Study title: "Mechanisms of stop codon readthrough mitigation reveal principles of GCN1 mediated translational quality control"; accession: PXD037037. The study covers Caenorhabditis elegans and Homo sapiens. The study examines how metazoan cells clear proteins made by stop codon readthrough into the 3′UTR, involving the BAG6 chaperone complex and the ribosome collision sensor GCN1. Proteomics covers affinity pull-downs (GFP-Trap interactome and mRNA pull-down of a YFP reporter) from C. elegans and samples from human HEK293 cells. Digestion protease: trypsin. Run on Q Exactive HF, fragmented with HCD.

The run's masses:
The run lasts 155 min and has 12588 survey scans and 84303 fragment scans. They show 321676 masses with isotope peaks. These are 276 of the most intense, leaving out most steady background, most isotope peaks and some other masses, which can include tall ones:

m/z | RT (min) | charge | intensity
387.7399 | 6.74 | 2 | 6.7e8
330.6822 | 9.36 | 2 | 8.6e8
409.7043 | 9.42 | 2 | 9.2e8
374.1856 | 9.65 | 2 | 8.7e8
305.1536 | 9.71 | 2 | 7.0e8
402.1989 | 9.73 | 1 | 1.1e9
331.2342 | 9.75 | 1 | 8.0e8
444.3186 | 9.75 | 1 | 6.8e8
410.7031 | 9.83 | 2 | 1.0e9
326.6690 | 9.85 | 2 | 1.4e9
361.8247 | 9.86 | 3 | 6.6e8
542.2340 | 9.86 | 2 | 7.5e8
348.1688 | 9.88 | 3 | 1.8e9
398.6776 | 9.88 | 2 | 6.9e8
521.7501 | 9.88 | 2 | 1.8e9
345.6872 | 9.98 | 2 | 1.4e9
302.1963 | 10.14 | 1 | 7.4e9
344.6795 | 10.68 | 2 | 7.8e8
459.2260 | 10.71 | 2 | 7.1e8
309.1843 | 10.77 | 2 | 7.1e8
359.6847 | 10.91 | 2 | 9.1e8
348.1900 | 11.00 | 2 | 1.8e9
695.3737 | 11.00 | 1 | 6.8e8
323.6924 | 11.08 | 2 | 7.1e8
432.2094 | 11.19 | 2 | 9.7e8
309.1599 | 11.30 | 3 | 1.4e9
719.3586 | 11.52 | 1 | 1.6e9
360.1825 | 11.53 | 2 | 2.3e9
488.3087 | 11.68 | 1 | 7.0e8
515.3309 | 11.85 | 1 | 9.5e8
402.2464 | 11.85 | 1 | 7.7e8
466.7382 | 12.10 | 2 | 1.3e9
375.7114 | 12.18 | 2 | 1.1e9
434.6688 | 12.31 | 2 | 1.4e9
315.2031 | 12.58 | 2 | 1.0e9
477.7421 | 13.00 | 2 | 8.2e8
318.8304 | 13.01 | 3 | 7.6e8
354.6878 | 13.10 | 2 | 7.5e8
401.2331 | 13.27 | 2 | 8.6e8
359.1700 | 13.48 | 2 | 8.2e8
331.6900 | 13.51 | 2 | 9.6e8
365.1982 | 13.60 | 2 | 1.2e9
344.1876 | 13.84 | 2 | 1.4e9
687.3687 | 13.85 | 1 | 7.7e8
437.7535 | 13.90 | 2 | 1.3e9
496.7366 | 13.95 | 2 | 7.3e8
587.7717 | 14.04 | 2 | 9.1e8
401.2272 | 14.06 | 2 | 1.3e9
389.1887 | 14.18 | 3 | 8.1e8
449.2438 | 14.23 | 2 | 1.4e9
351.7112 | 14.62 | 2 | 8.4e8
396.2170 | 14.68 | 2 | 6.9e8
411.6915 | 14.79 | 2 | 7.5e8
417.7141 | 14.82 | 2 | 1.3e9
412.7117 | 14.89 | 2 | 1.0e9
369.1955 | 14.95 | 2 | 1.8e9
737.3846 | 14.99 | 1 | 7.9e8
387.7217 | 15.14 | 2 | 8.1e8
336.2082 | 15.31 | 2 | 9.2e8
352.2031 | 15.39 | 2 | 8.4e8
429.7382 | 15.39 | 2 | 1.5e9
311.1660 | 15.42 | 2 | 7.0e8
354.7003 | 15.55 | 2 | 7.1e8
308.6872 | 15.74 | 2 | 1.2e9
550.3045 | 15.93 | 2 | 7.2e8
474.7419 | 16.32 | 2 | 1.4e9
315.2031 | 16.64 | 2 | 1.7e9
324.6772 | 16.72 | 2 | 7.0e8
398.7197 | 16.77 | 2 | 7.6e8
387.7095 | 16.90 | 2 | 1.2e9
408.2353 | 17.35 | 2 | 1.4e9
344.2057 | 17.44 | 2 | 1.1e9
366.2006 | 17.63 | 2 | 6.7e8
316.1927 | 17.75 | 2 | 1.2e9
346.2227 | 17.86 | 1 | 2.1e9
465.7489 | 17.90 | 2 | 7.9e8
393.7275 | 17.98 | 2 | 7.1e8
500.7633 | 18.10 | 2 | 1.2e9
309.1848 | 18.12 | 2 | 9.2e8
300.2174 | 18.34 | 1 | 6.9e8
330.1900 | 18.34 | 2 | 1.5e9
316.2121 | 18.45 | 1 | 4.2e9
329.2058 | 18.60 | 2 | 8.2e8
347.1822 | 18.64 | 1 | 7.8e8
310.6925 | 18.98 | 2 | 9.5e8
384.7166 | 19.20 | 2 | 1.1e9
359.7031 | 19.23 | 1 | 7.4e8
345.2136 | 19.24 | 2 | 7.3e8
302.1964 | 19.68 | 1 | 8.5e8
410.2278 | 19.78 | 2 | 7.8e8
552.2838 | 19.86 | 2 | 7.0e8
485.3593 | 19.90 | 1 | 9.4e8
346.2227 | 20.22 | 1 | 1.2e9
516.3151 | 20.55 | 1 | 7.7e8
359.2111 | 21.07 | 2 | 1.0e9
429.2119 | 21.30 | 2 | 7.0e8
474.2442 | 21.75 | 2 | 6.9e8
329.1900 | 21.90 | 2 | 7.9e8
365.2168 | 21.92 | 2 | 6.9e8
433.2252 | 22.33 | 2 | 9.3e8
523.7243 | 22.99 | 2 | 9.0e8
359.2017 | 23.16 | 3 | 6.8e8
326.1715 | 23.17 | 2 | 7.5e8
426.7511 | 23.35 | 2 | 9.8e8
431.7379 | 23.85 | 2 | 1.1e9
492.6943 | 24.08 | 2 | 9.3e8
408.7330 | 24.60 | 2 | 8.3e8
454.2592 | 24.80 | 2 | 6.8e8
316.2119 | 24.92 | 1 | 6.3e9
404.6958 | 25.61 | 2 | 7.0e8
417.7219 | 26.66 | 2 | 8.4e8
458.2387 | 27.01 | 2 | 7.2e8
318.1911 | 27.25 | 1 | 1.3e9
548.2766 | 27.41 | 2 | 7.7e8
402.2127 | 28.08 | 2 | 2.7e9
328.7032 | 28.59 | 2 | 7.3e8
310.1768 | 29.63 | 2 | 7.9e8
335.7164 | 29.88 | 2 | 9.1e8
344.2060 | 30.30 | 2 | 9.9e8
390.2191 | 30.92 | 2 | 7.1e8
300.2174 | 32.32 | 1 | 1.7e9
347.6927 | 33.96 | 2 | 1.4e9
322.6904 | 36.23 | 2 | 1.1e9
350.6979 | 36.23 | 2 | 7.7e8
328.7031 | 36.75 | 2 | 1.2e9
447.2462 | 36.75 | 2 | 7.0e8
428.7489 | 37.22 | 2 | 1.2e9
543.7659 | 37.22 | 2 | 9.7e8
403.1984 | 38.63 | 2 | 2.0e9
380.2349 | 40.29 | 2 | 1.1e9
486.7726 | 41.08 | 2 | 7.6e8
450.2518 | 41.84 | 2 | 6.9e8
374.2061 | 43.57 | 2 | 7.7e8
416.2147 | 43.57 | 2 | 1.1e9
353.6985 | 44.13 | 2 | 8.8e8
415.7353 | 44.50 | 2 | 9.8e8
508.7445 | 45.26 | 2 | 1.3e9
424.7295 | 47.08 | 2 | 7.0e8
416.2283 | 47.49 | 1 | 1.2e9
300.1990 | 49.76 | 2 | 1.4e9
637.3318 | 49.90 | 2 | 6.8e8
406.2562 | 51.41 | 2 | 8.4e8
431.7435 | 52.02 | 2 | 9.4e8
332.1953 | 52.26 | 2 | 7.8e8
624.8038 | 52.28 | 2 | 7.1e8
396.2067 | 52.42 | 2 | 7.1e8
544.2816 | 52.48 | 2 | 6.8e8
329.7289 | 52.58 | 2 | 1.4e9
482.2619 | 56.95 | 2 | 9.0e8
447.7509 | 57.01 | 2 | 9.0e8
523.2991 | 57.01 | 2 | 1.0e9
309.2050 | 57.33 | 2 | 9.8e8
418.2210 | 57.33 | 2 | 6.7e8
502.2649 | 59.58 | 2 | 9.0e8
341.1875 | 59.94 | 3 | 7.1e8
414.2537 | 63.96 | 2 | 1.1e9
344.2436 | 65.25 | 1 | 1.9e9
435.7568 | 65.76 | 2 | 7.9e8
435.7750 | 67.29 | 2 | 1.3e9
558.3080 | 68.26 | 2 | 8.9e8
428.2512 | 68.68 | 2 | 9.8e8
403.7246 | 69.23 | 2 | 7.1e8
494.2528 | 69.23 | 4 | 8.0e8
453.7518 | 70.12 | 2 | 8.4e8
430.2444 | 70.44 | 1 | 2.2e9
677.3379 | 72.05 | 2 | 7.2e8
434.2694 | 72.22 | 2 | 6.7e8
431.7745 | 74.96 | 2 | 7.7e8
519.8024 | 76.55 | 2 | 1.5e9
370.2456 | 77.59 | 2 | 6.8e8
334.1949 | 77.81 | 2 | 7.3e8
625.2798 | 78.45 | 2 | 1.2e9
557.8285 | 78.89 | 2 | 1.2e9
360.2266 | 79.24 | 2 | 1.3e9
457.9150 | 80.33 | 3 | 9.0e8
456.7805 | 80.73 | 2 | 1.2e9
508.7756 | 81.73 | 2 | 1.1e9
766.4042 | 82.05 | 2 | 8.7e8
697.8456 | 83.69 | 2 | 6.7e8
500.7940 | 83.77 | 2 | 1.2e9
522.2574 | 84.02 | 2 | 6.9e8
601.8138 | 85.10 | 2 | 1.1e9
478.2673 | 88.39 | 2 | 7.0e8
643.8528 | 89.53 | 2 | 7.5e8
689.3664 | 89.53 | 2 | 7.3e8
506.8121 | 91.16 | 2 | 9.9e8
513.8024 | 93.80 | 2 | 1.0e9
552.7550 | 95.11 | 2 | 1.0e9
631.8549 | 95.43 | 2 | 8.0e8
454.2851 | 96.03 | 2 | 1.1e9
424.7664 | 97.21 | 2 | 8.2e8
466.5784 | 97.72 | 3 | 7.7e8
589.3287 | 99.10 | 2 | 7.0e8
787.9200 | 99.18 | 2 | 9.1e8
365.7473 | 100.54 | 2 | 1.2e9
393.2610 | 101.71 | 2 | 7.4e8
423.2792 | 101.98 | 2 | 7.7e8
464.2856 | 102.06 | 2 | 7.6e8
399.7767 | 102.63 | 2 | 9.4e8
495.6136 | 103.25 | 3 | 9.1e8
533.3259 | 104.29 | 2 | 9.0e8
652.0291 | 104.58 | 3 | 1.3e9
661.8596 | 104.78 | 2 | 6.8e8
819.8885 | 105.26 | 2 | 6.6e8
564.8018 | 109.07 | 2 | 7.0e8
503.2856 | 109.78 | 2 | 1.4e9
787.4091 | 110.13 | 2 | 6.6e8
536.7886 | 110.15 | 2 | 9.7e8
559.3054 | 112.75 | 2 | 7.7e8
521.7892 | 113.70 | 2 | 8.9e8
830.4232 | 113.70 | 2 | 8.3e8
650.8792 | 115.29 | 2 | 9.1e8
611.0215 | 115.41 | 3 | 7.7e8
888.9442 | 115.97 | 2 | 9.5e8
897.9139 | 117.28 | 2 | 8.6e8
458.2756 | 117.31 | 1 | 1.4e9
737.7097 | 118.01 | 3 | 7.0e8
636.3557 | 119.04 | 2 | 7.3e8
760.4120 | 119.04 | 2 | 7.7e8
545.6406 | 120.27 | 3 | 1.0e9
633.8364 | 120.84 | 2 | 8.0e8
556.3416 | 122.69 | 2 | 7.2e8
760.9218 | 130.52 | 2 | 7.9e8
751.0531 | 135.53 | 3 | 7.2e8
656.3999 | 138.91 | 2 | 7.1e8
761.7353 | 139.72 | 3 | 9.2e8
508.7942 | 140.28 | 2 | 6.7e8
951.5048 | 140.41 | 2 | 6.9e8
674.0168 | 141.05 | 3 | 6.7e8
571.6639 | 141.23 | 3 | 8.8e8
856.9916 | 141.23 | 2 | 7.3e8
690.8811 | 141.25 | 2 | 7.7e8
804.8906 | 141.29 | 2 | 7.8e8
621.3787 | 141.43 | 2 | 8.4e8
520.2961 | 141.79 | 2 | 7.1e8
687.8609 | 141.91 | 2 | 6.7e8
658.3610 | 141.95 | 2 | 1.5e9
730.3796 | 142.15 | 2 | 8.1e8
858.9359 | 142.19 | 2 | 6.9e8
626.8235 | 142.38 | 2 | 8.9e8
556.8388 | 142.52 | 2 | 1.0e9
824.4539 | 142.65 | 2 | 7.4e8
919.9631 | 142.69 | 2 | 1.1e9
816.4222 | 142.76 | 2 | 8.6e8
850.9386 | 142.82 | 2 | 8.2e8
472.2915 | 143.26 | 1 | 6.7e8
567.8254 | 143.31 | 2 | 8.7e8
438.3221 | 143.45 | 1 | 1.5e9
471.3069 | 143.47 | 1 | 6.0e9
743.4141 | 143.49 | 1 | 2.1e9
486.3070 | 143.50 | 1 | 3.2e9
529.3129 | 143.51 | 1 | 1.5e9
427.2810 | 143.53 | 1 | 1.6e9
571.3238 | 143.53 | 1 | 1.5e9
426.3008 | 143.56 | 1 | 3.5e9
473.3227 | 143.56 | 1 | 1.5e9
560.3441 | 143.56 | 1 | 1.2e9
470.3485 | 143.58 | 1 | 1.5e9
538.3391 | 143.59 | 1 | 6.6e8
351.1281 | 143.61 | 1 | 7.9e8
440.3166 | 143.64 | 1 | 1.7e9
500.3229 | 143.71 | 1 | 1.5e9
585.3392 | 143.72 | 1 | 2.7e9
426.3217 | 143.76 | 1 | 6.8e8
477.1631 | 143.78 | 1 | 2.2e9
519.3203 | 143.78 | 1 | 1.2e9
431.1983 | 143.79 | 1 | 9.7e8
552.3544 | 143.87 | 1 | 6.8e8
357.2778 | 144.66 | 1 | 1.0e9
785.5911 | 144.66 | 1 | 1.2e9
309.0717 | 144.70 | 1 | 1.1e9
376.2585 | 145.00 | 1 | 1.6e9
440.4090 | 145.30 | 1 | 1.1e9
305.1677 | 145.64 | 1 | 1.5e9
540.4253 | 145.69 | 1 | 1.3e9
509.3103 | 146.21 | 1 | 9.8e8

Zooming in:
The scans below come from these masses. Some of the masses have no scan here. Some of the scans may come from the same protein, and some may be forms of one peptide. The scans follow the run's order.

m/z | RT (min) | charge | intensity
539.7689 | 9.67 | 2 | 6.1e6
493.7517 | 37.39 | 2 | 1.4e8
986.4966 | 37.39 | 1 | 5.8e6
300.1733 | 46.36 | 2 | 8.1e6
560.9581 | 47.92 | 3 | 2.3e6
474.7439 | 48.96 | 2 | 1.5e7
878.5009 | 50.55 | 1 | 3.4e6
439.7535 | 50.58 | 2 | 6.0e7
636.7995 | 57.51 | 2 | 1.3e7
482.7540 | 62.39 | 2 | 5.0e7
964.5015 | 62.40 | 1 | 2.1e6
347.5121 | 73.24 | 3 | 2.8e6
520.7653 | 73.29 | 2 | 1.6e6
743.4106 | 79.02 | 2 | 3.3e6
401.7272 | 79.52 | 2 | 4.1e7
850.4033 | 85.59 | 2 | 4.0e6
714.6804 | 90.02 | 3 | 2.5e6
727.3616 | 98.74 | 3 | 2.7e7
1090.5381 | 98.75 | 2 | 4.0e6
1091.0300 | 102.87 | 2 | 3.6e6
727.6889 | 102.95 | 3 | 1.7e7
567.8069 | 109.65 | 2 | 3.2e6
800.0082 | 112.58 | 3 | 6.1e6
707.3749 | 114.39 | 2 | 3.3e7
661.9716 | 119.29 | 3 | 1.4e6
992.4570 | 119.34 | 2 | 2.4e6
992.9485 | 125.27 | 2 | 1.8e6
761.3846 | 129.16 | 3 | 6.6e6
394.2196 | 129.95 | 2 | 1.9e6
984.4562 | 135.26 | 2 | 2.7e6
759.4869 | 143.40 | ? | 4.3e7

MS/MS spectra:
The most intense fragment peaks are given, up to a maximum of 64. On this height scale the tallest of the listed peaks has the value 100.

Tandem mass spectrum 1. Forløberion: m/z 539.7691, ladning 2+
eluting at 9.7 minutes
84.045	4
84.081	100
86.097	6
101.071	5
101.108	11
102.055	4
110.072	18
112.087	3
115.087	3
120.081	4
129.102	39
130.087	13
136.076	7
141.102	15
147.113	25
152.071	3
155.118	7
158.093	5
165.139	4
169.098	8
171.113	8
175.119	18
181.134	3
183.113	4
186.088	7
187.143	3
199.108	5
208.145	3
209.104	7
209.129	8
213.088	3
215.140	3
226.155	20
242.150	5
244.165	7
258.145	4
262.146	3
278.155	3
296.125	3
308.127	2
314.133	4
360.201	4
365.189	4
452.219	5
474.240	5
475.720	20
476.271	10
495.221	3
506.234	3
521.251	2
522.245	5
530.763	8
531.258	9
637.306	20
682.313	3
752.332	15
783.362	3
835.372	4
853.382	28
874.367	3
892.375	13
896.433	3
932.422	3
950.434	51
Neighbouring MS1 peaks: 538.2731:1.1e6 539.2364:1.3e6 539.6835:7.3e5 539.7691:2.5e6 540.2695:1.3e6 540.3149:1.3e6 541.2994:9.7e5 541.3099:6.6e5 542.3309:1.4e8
Peaks accounted for:
mz,ion
175.119,y1 +R
360.201,y3 +GQ
474.240,y4 +N
637.306,y5 +Y
752.332,y6 +D
853.382,y7 +T
950.434,y8 +P
475.720,y8^2
226.155,b2 +KP
158.093,y1-17
835.372,y7-18
932.422,y8-18
208.145,b2-18
209.129,b2-17
101.108,a1
530.763,prec-18^2
531.258,prec-17^2
296.125,int(PTD-18)
314.133,int(PTD)
84.045,Q-17 immonium
84.081,K-17 immonium
101.071,Q immonium
112.087,R-17 immonium
136.076,Y immonium
Sequence: KPTDYNGQR
Chance of being right: 99%

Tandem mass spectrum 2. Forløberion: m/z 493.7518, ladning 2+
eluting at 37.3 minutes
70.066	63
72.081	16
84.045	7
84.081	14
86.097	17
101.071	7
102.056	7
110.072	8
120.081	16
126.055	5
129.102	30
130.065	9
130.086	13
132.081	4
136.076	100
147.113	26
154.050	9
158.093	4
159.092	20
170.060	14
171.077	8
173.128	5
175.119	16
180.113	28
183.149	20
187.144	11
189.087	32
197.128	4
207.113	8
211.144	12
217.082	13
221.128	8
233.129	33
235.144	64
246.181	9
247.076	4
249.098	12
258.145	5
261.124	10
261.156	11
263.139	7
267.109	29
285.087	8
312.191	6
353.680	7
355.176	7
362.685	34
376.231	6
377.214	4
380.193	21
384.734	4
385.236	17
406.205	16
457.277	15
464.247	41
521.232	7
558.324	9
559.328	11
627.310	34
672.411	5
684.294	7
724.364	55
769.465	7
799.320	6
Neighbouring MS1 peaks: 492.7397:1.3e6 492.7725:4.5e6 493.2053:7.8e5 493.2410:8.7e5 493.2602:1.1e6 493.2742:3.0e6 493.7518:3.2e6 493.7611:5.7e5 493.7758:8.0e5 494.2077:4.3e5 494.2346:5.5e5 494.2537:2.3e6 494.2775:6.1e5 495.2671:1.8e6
Peaks accounted for:
mz,ion
175.119,y1 +R
377.214,y3 +TT
464.247,y4 +S
627.310,y5 +Y
724.364,y6 +P
362.685,y6^2
263.139,b2 +YV
158.093,y1-17
353.680,y6-18^2
235.144,a2
171.077,int(ST-18)
189.087,int(ST)
197.128,int(VP)
233.129,int(PY-28)
261.124,int(PY)
70.066,P immonium
72.081,V immonium
136.076,Y immonium
Sequence: YVPYSTTR
Chance of being right: 99%

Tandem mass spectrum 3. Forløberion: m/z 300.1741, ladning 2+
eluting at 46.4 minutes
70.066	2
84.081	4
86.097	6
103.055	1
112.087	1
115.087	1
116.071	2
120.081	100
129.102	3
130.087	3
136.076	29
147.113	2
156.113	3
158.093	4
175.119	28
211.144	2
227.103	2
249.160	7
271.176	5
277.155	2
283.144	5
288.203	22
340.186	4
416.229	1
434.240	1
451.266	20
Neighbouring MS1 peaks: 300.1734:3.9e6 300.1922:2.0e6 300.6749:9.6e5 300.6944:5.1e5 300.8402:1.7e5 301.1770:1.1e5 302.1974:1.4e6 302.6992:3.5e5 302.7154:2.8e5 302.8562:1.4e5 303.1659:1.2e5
Peaks accounted for: no assignments
Sequence: no reliable match

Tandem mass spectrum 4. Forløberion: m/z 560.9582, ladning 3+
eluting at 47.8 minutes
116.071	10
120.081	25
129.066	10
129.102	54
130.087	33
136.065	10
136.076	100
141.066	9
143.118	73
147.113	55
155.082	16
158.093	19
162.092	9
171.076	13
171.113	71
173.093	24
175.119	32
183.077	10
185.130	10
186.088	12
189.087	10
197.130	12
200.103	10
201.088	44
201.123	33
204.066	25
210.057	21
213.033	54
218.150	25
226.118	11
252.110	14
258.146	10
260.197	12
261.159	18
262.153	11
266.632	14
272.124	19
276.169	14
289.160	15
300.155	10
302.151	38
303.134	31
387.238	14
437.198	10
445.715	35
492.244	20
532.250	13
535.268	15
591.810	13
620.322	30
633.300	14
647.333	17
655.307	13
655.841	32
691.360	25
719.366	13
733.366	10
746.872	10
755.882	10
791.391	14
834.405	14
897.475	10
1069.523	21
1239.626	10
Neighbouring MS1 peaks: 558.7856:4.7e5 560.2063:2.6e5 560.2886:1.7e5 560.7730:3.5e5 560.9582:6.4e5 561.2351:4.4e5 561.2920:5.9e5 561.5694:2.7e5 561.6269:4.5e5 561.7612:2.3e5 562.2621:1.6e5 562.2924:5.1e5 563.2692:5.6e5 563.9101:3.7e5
Peaks accounted for:
mz,ion
147.113,y1 +K
218.150,y2 +A
647.333,y5 +DK[Carboxymethyl]Q
897.475,y7 +HI
1069.523,y9 +GD
535.268,y9^2
591.810,y10^2 +L
1239.626,y11 +G
620.322,y11^2
655.841,y12^2 +A
691.360,y13^2 +A
755.882,y14^2 +E
791.391,y15^2 +A
171.113,b2 +VA
300.155,b3 +E
129.102,y1-18
130.087,y1-17
201.123,y2-17
258.146,y4-17^2
746.872,y14-18^2
143.118,a2
200.103,int(AAG)
272.124,int(AEA)
Sequence: VAEAAGLGDHIDK[Carboxymethyl]QAK
Chance of being right: 70%

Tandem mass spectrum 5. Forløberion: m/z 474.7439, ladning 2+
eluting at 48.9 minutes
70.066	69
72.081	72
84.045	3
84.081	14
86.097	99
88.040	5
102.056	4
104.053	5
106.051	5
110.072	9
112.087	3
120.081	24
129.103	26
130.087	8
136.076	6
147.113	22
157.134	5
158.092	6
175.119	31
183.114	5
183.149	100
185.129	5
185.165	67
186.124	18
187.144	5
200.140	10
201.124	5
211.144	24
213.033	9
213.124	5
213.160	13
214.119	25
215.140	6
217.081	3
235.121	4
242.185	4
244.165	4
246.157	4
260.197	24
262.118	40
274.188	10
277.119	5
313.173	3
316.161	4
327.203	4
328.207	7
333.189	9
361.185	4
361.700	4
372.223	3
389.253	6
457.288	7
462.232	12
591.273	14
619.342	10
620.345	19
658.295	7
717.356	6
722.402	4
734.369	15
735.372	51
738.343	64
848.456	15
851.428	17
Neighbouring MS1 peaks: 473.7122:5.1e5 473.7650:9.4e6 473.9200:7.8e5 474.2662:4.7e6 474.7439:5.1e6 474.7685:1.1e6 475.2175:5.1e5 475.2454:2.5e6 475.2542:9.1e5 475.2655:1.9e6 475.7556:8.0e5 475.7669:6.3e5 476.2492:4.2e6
Peaks accounted for:
mz,ion
175.119,y1 +R
246.157,y2 +A
333.189,y3 +S
462.232,y4 +E
591.273,y5 +E
738.343,y6 +F
851.428,y7 +I
211.144,b2 +PI
158.092,y1-17
316.161,y3-17
183.149,a2
217.081,int(ES)
277.119,int(FE)
70.066,P immonium
84.045,E-18 immonium
86.097,L/I immonium
102.056,E immonium
112.087,R-17 immonium
120.081,F immonium
Sequence: PIFEESAR
Chance of being right: 99%

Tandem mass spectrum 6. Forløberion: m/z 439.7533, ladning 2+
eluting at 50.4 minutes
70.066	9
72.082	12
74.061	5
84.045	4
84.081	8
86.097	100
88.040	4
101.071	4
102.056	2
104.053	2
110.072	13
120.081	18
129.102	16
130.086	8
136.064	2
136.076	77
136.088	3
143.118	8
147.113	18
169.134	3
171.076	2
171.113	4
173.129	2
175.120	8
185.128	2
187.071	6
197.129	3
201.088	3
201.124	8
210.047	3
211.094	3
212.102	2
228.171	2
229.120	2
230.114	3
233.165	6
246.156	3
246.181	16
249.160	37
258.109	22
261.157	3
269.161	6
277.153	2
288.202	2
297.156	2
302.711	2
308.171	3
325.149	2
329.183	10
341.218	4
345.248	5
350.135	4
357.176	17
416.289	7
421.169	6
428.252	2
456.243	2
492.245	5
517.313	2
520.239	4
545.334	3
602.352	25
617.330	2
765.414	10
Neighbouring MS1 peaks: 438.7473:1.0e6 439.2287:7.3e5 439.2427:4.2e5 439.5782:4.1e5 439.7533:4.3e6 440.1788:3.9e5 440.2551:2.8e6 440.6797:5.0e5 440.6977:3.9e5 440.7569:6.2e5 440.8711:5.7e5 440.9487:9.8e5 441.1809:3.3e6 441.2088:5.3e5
Peaks accounted for:
mz,ion
147.113,y1 +K
246.181,y2 +V
345.248,y3 +V
416.289,y4 +A
545.334,y5 +E
602.352,y6 +G
765.414,y7 +Y
277.153,b2 +LY
129.102,y1-18
130.086,y1-17
228.171,y2-18
249.160,a2
143.118,int(AV-28)
171.113,int(AV)
187.071,int(GE)
201.088,int(EA)
258.109,int(GEA)
350.135,int(YGE)
357.176,int(GEAV)
421.169,int(YGEA)
72.082,V immonium
84.045,E-18 immonium
84.081,K-17 immonium
86.097,L/I immonium
102.056,E immonium
136.076,Y immonium
Sequence: LYGEAVVK
Chance of being right: 99%

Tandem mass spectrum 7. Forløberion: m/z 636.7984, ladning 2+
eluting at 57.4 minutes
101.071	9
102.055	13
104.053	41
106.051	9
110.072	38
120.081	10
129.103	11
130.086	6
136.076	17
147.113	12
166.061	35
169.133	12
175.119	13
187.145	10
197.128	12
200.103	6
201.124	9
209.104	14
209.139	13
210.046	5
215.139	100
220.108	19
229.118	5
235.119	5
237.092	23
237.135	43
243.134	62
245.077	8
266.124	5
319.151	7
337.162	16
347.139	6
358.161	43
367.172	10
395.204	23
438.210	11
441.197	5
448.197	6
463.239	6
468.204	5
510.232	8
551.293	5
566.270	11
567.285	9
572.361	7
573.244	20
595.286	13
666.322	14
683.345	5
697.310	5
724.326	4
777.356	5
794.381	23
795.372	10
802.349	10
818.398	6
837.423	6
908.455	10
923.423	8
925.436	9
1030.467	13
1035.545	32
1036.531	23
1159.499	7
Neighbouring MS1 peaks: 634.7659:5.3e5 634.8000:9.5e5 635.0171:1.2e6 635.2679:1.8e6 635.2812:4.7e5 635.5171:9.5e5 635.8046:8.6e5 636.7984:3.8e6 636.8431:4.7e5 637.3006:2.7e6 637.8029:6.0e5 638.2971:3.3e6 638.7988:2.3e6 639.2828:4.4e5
Peaks accounted for:
mz,ion
106.051,y1 +S
237.092,y2 +M
573.244,y5 +HAQ
802.349,y7 +TQ
1030.467,y9 +DL
1159.499,y10 +E
243.134,b2 +IE
358.161,b3 +D
837.423,b7
908.455,b8 +A
347.139,y3-18
215.139,a2
200.103,int(AQ)
201.124,int(DL-28)
209.104,int(HA)
229.118,int(DL)
245.077,int(ED)
266.124,int(QH)
337.162,int(QHA)
367.172,int(TQH)
438.210,int(TQHA)
468.204,int(HAQM)
101.071,Q immonium
102.055,E immonium
104.053,M immonium
110.072,H immonium
Sequence: IEDLTQHAQMS
Chance of being right: 99%

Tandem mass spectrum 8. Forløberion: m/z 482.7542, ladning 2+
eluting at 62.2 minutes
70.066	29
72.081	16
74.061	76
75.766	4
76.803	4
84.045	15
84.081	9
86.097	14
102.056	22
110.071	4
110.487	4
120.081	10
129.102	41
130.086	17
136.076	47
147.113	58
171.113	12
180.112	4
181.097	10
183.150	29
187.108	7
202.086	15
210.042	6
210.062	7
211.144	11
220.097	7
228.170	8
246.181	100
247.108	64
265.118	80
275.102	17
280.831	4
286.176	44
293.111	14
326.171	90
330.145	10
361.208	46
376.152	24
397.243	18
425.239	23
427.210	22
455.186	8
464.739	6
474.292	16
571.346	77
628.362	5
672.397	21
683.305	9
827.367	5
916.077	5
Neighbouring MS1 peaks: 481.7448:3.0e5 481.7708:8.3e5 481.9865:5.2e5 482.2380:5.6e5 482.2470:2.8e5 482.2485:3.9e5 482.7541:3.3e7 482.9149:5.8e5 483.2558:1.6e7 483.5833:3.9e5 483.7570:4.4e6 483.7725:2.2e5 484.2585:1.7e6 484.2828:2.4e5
Peaks accounted for:
mz,ion
147.113,y1 +K
246.181,y2 +V
361.208,y3 +D
474.292,y4 +I
571.346,y5 +P
286.176,y5^2
672.397,y6 +T
293.111,b2 +EY
129.102,y1-18
130.086,y1-17
228.170,y2-18
275.102,b2-18
376.152,b3-18
102.056,a1
265.118,a2
183.150,int(PI-28)
211.144,int(PI)
326.171,int(PID)
425.239,int(PIDV)
70.066,P immonium
72.081,V immonium
74.061,T immonium
84.045,E-18 immonium
84.081,K-17 immonium
86.097,L/I immonium
136.076,Y immonium
Sequence: EYTPIDVK
Chance of being right: 99%

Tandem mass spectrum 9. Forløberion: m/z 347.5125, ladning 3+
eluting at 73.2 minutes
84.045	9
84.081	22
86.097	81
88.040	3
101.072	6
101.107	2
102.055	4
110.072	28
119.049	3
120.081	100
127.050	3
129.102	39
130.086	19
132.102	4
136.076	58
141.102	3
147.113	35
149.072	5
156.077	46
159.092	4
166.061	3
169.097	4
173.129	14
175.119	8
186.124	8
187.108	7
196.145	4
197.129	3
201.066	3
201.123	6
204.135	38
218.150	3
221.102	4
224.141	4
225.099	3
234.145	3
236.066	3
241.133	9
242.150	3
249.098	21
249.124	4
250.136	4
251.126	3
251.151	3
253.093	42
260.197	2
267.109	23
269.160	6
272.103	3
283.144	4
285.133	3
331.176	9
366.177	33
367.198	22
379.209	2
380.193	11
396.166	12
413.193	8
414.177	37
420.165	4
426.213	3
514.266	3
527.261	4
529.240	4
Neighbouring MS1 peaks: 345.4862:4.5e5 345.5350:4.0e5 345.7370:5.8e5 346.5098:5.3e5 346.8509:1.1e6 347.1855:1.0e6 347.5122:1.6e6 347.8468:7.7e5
Peaks accounted for:
mz,ion
147.113,y1 +K
204.135,y2 +G
367.198,y3 +Y
514.266,y4 +F
267.109,b2 +EH
414.177,b3 +F
527.261,b4 +I
129.102,y1-18
130.086,y1-17
186.124,y2-18
187.108,y2-17
249.124,y4-17^2
249.098,b2-18
396.166,b3-18
102.055,a1
285.133,int(HF)
84.045,E-18 immonium
84.081,K-17 immonium
86.097,L/I immonium
101.107,K immonium
110.072,H immonium
120.081,F immonium
136.076,Y immonium
Sequence: EHFIFYGK
Chance of being right: 99%

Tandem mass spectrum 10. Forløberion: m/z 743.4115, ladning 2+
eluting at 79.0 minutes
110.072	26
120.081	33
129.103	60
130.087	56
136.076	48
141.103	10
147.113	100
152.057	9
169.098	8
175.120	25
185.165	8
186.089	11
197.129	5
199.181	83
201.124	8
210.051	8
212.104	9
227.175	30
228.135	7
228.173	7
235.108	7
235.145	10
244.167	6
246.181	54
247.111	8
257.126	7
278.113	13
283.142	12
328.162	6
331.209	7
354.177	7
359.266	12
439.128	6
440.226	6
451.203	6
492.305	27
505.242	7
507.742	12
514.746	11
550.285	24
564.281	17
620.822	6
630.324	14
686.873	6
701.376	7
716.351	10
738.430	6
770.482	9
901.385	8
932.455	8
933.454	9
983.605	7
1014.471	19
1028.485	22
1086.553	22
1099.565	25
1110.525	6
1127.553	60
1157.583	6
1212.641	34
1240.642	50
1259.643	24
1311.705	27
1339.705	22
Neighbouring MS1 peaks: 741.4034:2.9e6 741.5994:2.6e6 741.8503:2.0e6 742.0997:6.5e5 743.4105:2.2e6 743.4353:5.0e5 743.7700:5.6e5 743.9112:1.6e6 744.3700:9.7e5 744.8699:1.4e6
Peaks accounted for: no assignments
Sequence: none found

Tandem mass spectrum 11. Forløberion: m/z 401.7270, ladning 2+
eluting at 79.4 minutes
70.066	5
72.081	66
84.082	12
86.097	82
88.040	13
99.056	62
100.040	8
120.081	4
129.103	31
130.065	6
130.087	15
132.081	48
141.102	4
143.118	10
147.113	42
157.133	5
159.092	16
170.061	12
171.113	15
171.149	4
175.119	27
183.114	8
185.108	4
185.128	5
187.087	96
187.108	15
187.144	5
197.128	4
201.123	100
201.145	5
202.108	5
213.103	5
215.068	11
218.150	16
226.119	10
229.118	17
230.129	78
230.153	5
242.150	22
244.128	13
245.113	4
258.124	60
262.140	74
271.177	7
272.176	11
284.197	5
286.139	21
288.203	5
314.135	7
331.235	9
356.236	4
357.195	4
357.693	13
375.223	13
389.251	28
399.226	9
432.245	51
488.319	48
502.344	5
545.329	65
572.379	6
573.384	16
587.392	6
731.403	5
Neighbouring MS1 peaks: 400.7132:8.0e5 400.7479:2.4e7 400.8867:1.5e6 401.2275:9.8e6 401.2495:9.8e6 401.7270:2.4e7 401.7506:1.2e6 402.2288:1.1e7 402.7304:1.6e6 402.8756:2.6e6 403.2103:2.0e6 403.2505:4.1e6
Peaks accounted for:
mz,ion
147.113,y1 +K
262.140,y2 +D
375.223,y3 +I
432.245,y4 +G
545.329,y5 +L
731.403,y6 +W
258.124,b2 +AW
129.103,y1-18
130.087,y1-17
244.128,y2-18
245.113,y2-17
357.693,y6-17^2
230.129,a2
284.197,int(LGI)
286.139,int(GID)
357.195,int(WLG)
399.226,int(LGID)
84.082,K-17 immonium
86.097,L/I immonium
88.040,D immonium
159.092,W immonium
Sequence: AWLGIDK
Chance of being right: 99%

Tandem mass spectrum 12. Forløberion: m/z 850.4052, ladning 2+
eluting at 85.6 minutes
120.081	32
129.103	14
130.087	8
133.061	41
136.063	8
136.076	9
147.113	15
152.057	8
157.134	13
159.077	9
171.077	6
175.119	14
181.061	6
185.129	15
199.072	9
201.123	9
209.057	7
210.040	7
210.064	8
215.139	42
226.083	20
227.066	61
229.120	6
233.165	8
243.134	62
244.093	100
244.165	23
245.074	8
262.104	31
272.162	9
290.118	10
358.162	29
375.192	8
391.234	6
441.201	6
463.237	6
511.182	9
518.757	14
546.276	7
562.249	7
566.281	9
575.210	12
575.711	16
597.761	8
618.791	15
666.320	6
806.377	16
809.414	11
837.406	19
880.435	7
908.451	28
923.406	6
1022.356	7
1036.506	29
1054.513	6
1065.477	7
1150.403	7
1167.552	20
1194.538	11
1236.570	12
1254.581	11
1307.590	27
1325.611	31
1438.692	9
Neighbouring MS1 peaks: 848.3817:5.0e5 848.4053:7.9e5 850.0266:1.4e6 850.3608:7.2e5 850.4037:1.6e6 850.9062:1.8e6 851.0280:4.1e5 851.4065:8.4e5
Against scan 7, the neutral mass is about 427.21 Da heavier. The peaks in common include scan 7's b2, b3, b7 and b8.
Peaks accounted for:
mz,ion
133.061,y1 +N
262.104,y2 +E
375.192,y3 +I
243.134,b2 +IE
358.162,b3 +D
837.406,b7
908.451,b8 +A
1036.506,b9 +Q
518.757,b9^2
1167.552,b10 +M
1254.581,b11 +S
1325.611,b12 +A
1438.692,b13 +I
244.093,y2-18
245.074,y2-17
1236.570,b11-18
618.791,b11-18^2
215.139,a2
809.414,a7
157.134,int(AI-28)
159.077,int(SA)
185.129,int(AI)
201.123,int(DL-28)
229.120,int(DL)
272.162,int(SAI)
290.118,int(MSA)
Sequence: IEDLTQHAQMSAIEN
Chance of being right: 99%

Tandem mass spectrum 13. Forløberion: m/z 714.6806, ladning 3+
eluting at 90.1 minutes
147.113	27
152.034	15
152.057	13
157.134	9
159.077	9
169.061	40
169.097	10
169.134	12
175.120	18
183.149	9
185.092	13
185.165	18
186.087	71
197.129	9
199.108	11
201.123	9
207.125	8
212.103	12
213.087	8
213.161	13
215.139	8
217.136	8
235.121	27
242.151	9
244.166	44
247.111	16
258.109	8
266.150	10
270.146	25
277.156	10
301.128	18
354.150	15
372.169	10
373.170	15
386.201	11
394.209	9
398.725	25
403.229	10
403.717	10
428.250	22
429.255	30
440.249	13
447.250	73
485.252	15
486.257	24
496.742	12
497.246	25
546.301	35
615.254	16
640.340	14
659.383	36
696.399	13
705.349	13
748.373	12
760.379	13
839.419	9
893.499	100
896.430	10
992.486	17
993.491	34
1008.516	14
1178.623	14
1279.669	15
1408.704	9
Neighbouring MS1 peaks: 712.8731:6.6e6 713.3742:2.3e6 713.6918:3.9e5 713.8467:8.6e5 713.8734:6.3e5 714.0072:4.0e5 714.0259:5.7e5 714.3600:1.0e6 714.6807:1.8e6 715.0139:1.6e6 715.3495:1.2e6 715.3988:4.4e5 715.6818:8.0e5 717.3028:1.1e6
Peaks accounted for:
mz,ion
175.120,y1 +R
546.301,y5
659.383,y6 +L
398.725,y7^2 +H
893.499,y8 +P
447.250,y8^2
1008.516,y9 +D
1178.623,y11 +GL
1279.669,y12 +T
640.340,y12^2
1408.704,y13 +E
186.087,b2 +GQ
760.379,y14-17^2
839.419,y16-17^2
169.061,b2-17
896.430,b17-18^2
159.077,int(GT)
185.092,int(DP-28)
185.165,int(LV-28)
213.087,int(DP)
213.161,int(LV)
258.109,int(QE)
Sequence: GQFDGTQETGLDPHLVNGTR
Chance of being right: 99%

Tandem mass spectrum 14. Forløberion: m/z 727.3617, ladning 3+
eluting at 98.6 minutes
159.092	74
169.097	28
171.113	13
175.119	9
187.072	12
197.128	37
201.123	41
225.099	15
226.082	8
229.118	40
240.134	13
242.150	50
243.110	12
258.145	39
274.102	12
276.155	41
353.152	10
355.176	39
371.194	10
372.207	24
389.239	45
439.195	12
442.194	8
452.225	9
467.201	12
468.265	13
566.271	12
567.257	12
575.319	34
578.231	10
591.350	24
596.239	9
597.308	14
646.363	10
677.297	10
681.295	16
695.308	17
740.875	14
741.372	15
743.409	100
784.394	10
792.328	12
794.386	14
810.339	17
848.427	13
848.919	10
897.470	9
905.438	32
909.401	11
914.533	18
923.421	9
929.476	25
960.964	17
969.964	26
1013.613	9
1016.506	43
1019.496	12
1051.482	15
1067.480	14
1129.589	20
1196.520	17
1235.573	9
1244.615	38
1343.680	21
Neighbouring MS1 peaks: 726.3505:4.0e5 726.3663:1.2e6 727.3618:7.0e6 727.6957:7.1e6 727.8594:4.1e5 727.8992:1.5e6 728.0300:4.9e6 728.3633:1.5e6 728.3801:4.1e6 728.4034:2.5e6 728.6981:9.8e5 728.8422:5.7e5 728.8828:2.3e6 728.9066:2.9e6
Peaks accounted for:
mz,ion
276.155,y2 +EK
389.239,y3 +I
575.319,y4 +W
743.409,y6 +PA
372.207,y6^2
929.476,y8 +GE
1016.506,y9 +S
1129.589,y10 +I
1244.615,y11 +D
1343.680,y12 +V
740.875,y13^2 +H
784.394,y14^2 +S
848.427,y16^2 +GA
905.438,y17^2 +N
969.964,y18^2 +E
1019.496,y19^2 +V
242.150,b3 +AAV
371.194,b4 +E
1051.482,b11
258.145,y2-18
960.964,y18-18^2
169.097,int(PA)
171.113,int(AV)
187.072,int(GE)
201.123,int(IS)
225.099,int(SH)
229.118,int(VE)
243.110,int(NGA)
274.102,int(SGE)
355.176,int(PAW)
439.195,int(SHVD)
159.092,W immonium
741.372,y13^2 13C
Sequence: AAVENGASHVDISGEPAWIEK
Chance of being right: 99%

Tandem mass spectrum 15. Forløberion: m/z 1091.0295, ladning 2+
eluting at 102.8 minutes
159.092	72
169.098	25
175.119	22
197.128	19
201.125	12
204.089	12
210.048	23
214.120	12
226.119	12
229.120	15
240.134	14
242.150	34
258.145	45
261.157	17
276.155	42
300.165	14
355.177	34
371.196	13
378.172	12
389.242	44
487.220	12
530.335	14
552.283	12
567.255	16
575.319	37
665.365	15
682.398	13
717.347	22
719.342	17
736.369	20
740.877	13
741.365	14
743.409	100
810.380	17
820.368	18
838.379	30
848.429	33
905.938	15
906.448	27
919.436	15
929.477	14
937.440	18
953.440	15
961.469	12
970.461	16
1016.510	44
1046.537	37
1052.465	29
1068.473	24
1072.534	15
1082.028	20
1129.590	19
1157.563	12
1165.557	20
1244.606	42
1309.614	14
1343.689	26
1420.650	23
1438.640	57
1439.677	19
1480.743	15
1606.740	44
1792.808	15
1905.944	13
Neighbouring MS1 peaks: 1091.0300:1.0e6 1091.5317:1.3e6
Against scan 14, this peptide measures about 0.98 Da heavier. The peaks in common include scan 14's y6, y8, y9, y10, y11, y12, y13^2 and y16^2. Moved by the same mass, divided by the ion's charge: scan 14's b11 to 1052.465, y17^2 to 905.938, y18^2 to 970.461.
Peaks accounted for:
mz,ion
276.155,y2 +EK
389.242,y3 +I
575.319,y4 +W
743.409,y6 +PA
929.477,y8 +GE
1016.510,y9 +S
1129.590,y10 +I
1244.606,y11 +D
1343.689,y12 +V
1480.743,y13 +H
740.877,y13^2
848.429,y16^2 +GAS
905.938,y17^2 +N[Deamidated]
970.461,y18^2 +E
242.150,b3 +AAV
371.196,b4 +E
838.379,b9
937.440,b10 +V
1052.465,b11 +D
1165.557,b12 +I
1309.614,b14 +SG
1438.640,b15 +E
1606.740,b17 +PA
1792.808,b18 +W
953.440,b19^2 +I
258.145,y2-18
820.368,b9-18
919.436,b10-18
1420.650,b15-18
810.380,a9
1082.028,prec-18^2
169.098,int(PA)
201.125,int(IS)
229.120,int(VE)
355.177,int(PAW)
159.092,W immonium
906.448,y17^2 13C
Sequence: AAVEN[Deamidated]GASHVDISGEPAWIEK
Chance of being right: 98%

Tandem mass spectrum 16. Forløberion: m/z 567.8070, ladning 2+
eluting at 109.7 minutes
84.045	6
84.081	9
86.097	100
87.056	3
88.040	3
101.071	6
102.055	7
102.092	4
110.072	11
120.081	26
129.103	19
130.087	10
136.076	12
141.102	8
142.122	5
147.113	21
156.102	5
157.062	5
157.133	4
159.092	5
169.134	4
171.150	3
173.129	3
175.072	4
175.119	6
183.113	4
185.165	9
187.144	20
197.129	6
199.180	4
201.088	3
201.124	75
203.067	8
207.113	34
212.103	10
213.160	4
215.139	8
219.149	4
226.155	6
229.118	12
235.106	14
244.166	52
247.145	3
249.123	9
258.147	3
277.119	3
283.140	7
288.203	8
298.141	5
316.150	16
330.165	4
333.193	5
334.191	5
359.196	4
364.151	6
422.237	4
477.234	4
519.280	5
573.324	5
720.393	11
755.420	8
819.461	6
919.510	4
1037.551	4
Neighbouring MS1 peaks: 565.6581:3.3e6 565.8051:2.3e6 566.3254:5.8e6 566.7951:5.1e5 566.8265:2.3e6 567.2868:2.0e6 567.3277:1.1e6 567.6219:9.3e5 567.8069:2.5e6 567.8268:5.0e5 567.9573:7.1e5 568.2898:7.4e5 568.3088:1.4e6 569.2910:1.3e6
Peaks accounted for:
mz,ion
147.113,y1 +K
244.166,y2 +P
359.196,y3 +D
573.324,y5 +TI
720.393,y6 +F
819.461,y7 +V
203.067,b2 +SD
316.150,b3 +I
129.103,y1-18
130.087,y1-17
226.155,y2-18
298.141,b3-18
175.072,a2
330.165,int(TID)
477.234,int(FTID)
84.081,K-17 immonium
86.097,L/I immonium
88.040,D immonium
120.081,F immonium
Sequence: SDIVFTIDPK
Chance of being right: 99%

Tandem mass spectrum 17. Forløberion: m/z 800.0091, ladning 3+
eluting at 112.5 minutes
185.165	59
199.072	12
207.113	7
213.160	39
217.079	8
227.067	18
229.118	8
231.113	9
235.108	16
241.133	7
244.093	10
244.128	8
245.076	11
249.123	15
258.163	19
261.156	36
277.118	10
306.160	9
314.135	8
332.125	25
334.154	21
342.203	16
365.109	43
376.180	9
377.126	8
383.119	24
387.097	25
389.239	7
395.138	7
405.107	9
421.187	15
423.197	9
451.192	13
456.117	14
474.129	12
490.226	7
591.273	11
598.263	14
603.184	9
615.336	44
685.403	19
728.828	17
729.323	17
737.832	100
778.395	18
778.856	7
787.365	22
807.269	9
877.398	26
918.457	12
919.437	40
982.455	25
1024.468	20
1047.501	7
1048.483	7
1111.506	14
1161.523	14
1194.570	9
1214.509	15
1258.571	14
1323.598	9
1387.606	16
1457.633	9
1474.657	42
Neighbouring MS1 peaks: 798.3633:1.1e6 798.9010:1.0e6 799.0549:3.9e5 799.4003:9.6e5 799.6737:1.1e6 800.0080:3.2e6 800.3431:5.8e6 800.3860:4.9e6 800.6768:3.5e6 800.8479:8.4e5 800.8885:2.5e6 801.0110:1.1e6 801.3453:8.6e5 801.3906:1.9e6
Peaks accounted for:
mz,ion
261.156,y2 +NK
376.180,y3 +D
490.226,y4 +N
591.273,y5 +T
877.398,y8 +GTQ
1024.468,y9 +F
1161.523,y10 +H
1474.657,y13 +PTD
737.832,y13^2
787.365,y14^2 +V
245.076,b2 +ED
405.107,b3 +C[Carbamidomethyl]
244.128,y2-17
1457.633,y13-17
728.828,y13-18^2
729.323,y13-17^2
778.856,y14-17^2
227.067,b2-18
387.097,b3-18
474.129,b4-18
807.269,b6-18
217.079,a2
314.135,int(PTD)
377.126,int(C[Carbamidomethyl]SF-18)
395.138,int(C[Carbamidomethyl]SF)
421.187,int(SFW)
451.192,int(PTDH)
598.263,int(PTDHF)
Sequence: EDC[Carbamidomethyl]SFWVPTDHFGTQTNDNK
Chance of being right: 99%
Probably co-isolated: LVEFEGM[Oxidation]YPELEK, 2+, precursor 800.39. Ions: b2 213.160, b3 342.203, y3 389.239, y5 615.336, y6 778.395, y8 982.455, y10 1258.571, y11 1387.606

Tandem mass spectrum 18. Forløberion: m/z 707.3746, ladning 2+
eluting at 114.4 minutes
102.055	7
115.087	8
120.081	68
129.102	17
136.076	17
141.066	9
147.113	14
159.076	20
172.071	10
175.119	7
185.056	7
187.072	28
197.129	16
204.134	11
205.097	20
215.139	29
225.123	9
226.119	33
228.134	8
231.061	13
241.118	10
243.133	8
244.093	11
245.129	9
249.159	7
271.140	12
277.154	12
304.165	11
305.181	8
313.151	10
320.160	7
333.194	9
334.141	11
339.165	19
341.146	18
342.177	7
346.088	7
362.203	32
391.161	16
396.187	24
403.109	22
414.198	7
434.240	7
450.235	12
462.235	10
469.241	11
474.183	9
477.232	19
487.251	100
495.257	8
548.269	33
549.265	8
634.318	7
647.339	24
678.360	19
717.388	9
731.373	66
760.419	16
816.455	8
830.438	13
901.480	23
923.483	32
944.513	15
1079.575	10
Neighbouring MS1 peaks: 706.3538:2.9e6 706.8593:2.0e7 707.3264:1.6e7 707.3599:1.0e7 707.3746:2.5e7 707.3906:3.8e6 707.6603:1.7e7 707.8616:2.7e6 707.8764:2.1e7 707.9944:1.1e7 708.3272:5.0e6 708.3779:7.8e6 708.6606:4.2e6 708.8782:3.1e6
Peaks accounted for:
mz,ion
147.113,y1 +K
487.251,y5
634.318,y6 +F
731.373,y7 +P
830.438,y8 +V
901.480,y9 +A
243.133,b2 +EL
414.198,b4 +NG
129.102,y1-18
469.241,y5-18
225.123,b2-18
339.165,b3-18
396.187,b4-18
495.257,b5-18
102.055,a1
215.139,a2
226.119,int(PGA)
228.134,int(GVA)
244.093,int(GAD)
271.140,int(NGV)
341.146,int(PGAD)
342.177,int(NGVA)
120.081,F immonium
Sequence: ELNGVAVPFPGADK
Chance of being right: 99%

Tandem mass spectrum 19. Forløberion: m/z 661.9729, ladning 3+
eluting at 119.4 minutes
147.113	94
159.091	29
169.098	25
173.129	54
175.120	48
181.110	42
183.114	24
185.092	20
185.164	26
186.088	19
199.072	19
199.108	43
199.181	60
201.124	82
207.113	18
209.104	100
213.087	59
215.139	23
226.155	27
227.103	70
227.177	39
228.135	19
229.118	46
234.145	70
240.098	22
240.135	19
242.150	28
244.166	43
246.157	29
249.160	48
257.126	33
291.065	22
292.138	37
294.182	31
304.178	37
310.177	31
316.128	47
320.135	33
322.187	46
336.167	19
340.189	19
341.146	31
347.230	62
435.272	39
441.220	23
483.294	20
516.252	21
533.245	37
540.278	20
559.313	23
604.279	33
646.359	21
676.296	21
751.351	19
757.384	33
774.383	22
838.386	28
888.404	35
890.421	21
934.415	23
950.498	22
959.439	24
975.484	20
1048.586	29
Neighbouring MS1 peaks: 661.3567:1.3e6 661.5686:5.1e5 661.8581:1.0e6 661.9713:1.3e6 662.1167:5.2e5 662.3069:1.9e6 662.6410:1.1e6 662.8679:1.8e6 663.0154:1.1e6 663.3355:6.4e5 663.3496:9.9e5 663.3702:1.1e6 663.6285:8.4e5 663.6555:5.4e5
Peaks accounted for:
mz,ion
147.113,y1 +K
294.182,y2 +F
441.220,y3 +M[Oxidation]
604.279,y4 +Y
751.351,y5 +F
838.386,y6 +S
227.177,b2 +IL
483.294,b4 +QQ
646.359,b5 +Y
774.383,y6-64
934.415,y7-64
199.181,a2
Sequence: ILQQYPDQC[Carbamidomethyl]SFYM[Oxidation]FK
Chance of being right: 99%

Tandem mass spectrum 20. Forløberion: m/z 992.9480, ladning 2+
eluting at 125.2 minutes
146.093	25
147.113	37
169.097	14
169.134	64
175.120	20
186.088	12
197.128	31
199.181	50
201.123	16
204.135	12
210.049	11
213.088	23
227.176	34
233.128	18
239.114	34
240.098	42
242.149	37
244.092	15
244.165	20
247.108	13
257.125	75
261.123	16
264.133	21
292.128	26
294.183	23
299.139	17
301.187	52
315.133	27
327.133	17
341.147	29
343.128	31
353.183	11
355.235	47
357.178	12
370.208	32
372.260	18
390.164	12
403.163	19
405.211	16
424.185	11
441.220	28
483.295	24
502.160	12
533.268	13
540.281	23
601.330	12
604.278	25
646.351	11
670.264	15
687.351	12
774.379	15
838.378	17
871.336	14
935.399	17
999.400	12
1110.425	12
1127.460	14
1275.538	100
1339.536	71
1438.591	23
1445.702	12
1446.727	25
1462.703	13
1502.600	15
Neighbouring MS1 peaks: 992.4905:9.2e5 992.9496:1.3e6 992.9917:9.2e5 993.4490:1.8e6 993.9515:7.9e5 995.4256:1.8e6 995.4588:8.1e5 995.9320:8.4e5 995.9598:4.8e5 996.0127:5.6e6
Relative to scan 19, this peptide measures about 0.98 Da heavier. Shared peaks include scan 19's b2, b4, b5, y1, y2, y3, y4 and y6.
Peaks accounted for:
mz,ion
147.113,y1 +K
294.183,y2 +F
441.220,y3 +M[Oxidation]
604.278,y4 +Y
838.378,y6 +SF
1127.460,y8 +Q[Deamidated]C[Carbamidomethyl]
1339.536,y10 +PD
670.264,y10^2
1502.600,y11 +Y
227.176,b2 +IL
355.235,b3 +Q
483.295,b4 +Q
646.351,b5 +Y
424.185,y3-17
540.281,y4-64
687.351,y5-64
774.379,y6-64
1110.425,y8-17
1275.538,y10-64
871.336,y13-17^2
199.181,a2
370.208,int(LQQ)
502.160,int(PDQ[Deamidated]C[Carbamidomethyl])
Sequence: ILQQYPDQ[Deamidated]C[Carbamidomethyl]SFYM[Oxidation]FK
Chance of being right: 80%

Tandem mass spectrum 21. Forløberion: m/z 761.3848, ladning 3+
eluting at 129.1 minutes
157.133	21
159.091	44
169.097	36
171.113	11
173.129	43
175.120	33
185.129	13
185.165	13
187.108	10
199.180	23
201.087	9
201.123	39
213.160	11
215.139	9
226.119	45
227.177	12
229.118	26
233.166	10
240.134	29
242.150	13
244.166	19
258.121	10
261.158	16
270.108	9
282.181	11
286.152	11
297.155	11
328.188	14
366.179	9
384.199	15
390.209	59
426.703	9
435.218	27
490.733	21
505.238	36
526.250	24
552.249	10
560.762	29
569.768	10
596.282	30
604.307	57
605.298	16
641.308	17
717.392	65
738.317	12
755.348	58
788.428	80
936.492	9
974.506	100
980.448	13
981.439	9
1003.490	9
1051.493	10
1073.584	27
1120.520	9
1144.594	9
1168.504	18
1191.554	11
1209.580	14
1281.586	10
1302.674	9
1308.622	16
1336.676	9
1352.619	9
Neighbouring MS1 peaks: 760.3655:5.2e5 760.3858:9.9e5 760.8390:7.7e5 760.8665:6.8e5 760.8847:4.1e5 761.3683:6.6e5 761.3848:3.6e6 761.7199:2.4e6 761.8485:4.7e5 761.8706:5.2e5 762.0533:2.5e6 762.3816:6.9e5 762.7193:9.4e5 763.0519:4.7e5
Peaks accounted for:
mz,ion
175.120,y1 +R
390.209,y3 +SQ
505.238,y4 +D
604.307,y5 +V
717.392,y6 +I
788.428,y7 +A
974.506,y8 +W
1073.584,y9 +V
1144.594,y10 +A
1302.674,y12 +AS
384.199,b3 +VFH
641.308,b5 +QE
755.348,b6 +N
426.703,b7^2 +P
980.448,b8 +Q
490.733,b8^2
1051.493,b9 +A
526.250,b9^2
569.768,b10^2 +S
1209.580,b11 +A
1308.622,b12 +V
286.152,y2-17
738.317,b6-17
1120.520,b10-18
560.762,b10-18^2
1191.554,b11-18
596.282,b11-18^2
157.133,int(AI-28)
171.113,int(AV)
185.129,int(AI)
185.165,int(IV-28)
213.160,int(IV)
226.119,int(PQ)
297.155,int(PQA)
328.188,int(IVD)
159.091,W immonium
Sequence: VFHQENPQASAVWAIVDSQR
Chance of being right: 99%

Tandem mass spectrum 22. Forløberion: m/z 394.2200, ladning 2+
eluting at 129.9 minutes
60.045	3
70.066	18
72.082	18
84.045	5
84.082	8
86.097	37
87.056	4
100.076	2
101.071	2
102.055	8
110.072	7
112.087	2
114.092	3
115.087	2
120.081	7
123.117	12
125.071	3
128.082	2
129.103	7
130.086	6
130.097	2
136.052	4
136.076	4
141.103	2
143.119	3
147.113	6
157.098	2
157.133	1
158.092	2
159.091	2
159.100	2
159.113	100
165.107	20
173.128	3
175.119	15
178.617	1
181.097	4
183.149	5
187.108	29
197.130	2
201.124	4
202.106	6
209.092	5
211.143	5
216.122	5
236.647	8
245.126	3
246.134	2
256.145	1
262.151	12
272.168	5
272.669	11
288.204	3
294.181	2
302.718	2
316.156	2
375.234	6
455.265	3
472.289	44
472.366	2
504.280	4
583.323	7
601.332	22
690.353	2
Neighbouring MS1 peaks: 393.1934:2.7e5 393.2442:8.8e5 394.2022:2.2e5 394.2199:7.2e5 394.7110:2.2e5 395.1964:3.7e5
Peaks accounted for:
mz,ion
175.119,y1 +R
288.204,y2 +I
375.234,y3 +S
504.280,y4 +E
601.332,y5 +P
187.108,b2 +VS
158.092,y1-17
583.323,y5-18
159.113,a2
173.128,int(SI-28)
201.124,int(SI)
60.045,S immonium
70.066,P immonium
72.082,V immonium
84.045,E-18 immonium
86.097,L/I immonium
102.055,E immonium
112.087,R-17 immonium
Sequence: VSPESIR
Chance of being right: 95%

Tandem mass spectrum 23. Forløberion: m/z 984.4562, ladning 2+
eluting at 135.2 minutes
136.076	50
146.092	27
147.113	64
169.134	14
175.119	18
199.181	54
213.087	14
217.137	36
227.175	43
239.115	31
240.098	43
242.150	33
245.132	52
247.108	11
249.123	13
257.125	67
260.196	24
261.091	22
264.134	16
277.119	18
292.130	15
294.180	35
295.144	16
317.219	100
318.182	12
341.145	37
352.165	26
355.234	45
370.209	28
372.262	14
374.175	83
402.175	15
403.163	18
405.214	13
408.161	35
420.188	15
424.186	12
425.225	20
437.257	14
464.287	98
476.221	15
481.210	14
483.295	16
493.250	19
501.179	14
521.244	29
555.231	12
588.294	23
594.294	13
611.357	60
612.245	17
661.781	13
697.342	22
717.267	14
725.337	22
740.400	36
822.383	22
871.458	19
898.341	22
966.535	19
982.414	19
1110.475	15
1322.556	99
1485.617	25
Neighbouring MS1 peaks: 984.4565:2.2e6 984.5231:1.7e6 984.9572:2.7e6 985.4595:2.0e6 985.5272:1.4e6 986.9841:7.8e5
Relative to scan 19, the neutral mass is about 16.00 Da lighter. The peaks in common include scan 19's b2, b4, y1 and y2. Moved by the same mass: that scan's y3 to 425.225, y6 to 822.383.
Peaks accounted for:
mz,ion
147.113,y1 +K
294.180,y2 +F
425.225,y3 +M
822.383,y6 +SFY
982.414,y7 +C[Carbamidomethyl]
1110.475,y8 +Q
1322.556,y10 +PD
661.781,y10^2
1485.617,y11 +Y
227.175,b2 +IL
355.234,b3 +Q
483.295,b4 +Q
199.181,a2
341.145,int(PDQ)
370.209,int(LQQ)
420.188,int(QQY)
501.179,int(PDQC[Carbamidomethyl])
136.076,Y immonium
Sequence: ILQQYPDQC[Carbamidomethyl]SFYMFK
Chance of being right: 99%

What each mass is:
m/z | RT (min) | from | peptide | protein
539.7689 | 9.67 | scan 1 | KPTDYNGQR | pdi-6
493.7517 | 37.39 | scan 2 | YVPYSTTR | ndua-12 (or a close relative)
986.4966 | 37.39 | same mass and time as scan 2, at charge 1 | YVPYSTTR | ndua-12 (or a close relative)
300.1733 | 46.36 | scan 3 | unknown | -
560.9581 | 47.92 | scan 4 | VAEAAGLGDHIDK[Carboxymethyl]QAK (uncertain) | icd-2, if the peptide is right
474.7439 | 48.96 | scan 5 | PIFEESAR | erp-44.2
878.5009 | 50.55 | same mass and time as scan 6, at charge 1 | LYGEAVVK | ldp-1
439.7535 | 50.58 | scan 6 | LYGEAVVK | ldp-1
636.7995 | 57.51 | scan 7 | IEDLTQHAQMS | icd-2
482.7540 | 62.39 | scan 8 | EYTPIDVK | ttr-6
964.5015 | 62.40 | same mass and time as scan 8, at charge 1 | EYTPIDVK | ttr-6
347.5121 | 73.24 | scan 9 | EHFIFYGK | mpst-1
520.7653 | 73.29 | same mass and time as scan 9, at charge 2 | EHFIFYGK | mpst-1
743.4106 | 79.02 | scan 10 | unknown | -
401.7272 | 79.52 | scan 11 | AWLGIDK | ndua-12
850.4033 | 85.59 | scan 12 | IEDLTQHAQMSAIEN | icd-2
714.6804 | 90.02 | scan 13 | GQFDGTQETGLDPHLVNGTR | mpst-1
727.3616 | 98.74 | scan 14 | AAVENGASHVDISGEPAWIEK | ldp-1
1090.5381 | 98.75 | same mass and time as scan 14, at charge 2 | AAVENGASHVDISGEPAWIEK | ldp-1
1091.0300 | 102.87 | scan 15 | AAVEN[Deamidated]GASHVDISGEPAWIEK | ldp-1
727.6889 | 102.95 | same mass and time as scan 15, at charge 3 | AAVEN[Deamidated]GASHVDISGEPAWIEK | ldp-1
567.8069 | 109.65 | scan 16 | SDIVFTIDPK | disl-2
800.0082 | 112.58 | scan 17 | EDC[Carbamidomethyl]SFWVPTDHFGTQTNDNK | erp-44.2
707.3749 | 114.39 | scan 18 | ELNGVAVPFPGADK | ldp-1
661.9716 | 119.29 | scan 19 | ILQQYPDQC[Carbamidomethyl]SFYM[Oxidation]FK | ldp-1
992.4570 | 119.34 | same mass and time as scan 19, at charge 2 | ILQQYPDQC[Carbamidomethyl]SFYM[Oxidation]FK | ldp-1
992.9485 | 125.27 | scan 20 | ILQQYPDQ[Deamidated]C[Carbamidomethyl]SFYM[Oxidation]FK (uncertain) | ldp-1, if the peptide is right
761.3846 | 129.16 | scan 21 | VFHQENPQASAVWAIVDSQR | erp-44.2
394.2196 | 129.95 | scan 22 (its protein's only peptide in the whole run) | VSPESIR | IGSF9B (rests on one peptide)
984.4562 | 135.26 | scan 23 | ILQQYPDQC[Carbamidomethyl]SFYMFK | ldp-1
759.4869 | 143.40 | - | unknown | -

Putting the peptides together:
- Scans 2 and 11: 2 peptides of Probable NADH dehydrogenase [ubiquinone] 1 alpha subcomplex subunit 12 (ndua-12, Q9N2W7). These scans cover residues 5-11 and 124-131 of its 146 residues. 1 of the peptides could also come from a close relative.
- Scans 5, 17 and 21: 3 peptides of Endoplasmic reticulum resident protein 44.2 (erp-44.2, Q17688). These scans cover residues 62-89 and 182-201 of its 413 residues.
- Scans 6, 14, 15, 18, 19 and 23: 4 peptides of Lipid droplet localized protein (ldp-1, Q9GZE9). These scans cover residues 94-122, 234-247 and 302-316 of its 426 residues. Scan 20 may belong here too.
- Scans 7 and 12: 2 peptides of Nascent polypeptide-associated complex subunit alpha (icd-2, Q86S66). These scans cover residues 114-128 of its 195 residues. Scan 4 may belong here too.
- Scans 9 and 13: 2 peptides of Putative thiosulfate sulfurtransferase mpst-1 (mpst-1, O17730). These scans cover residues 112-119 and 215-234 of its 328 residues.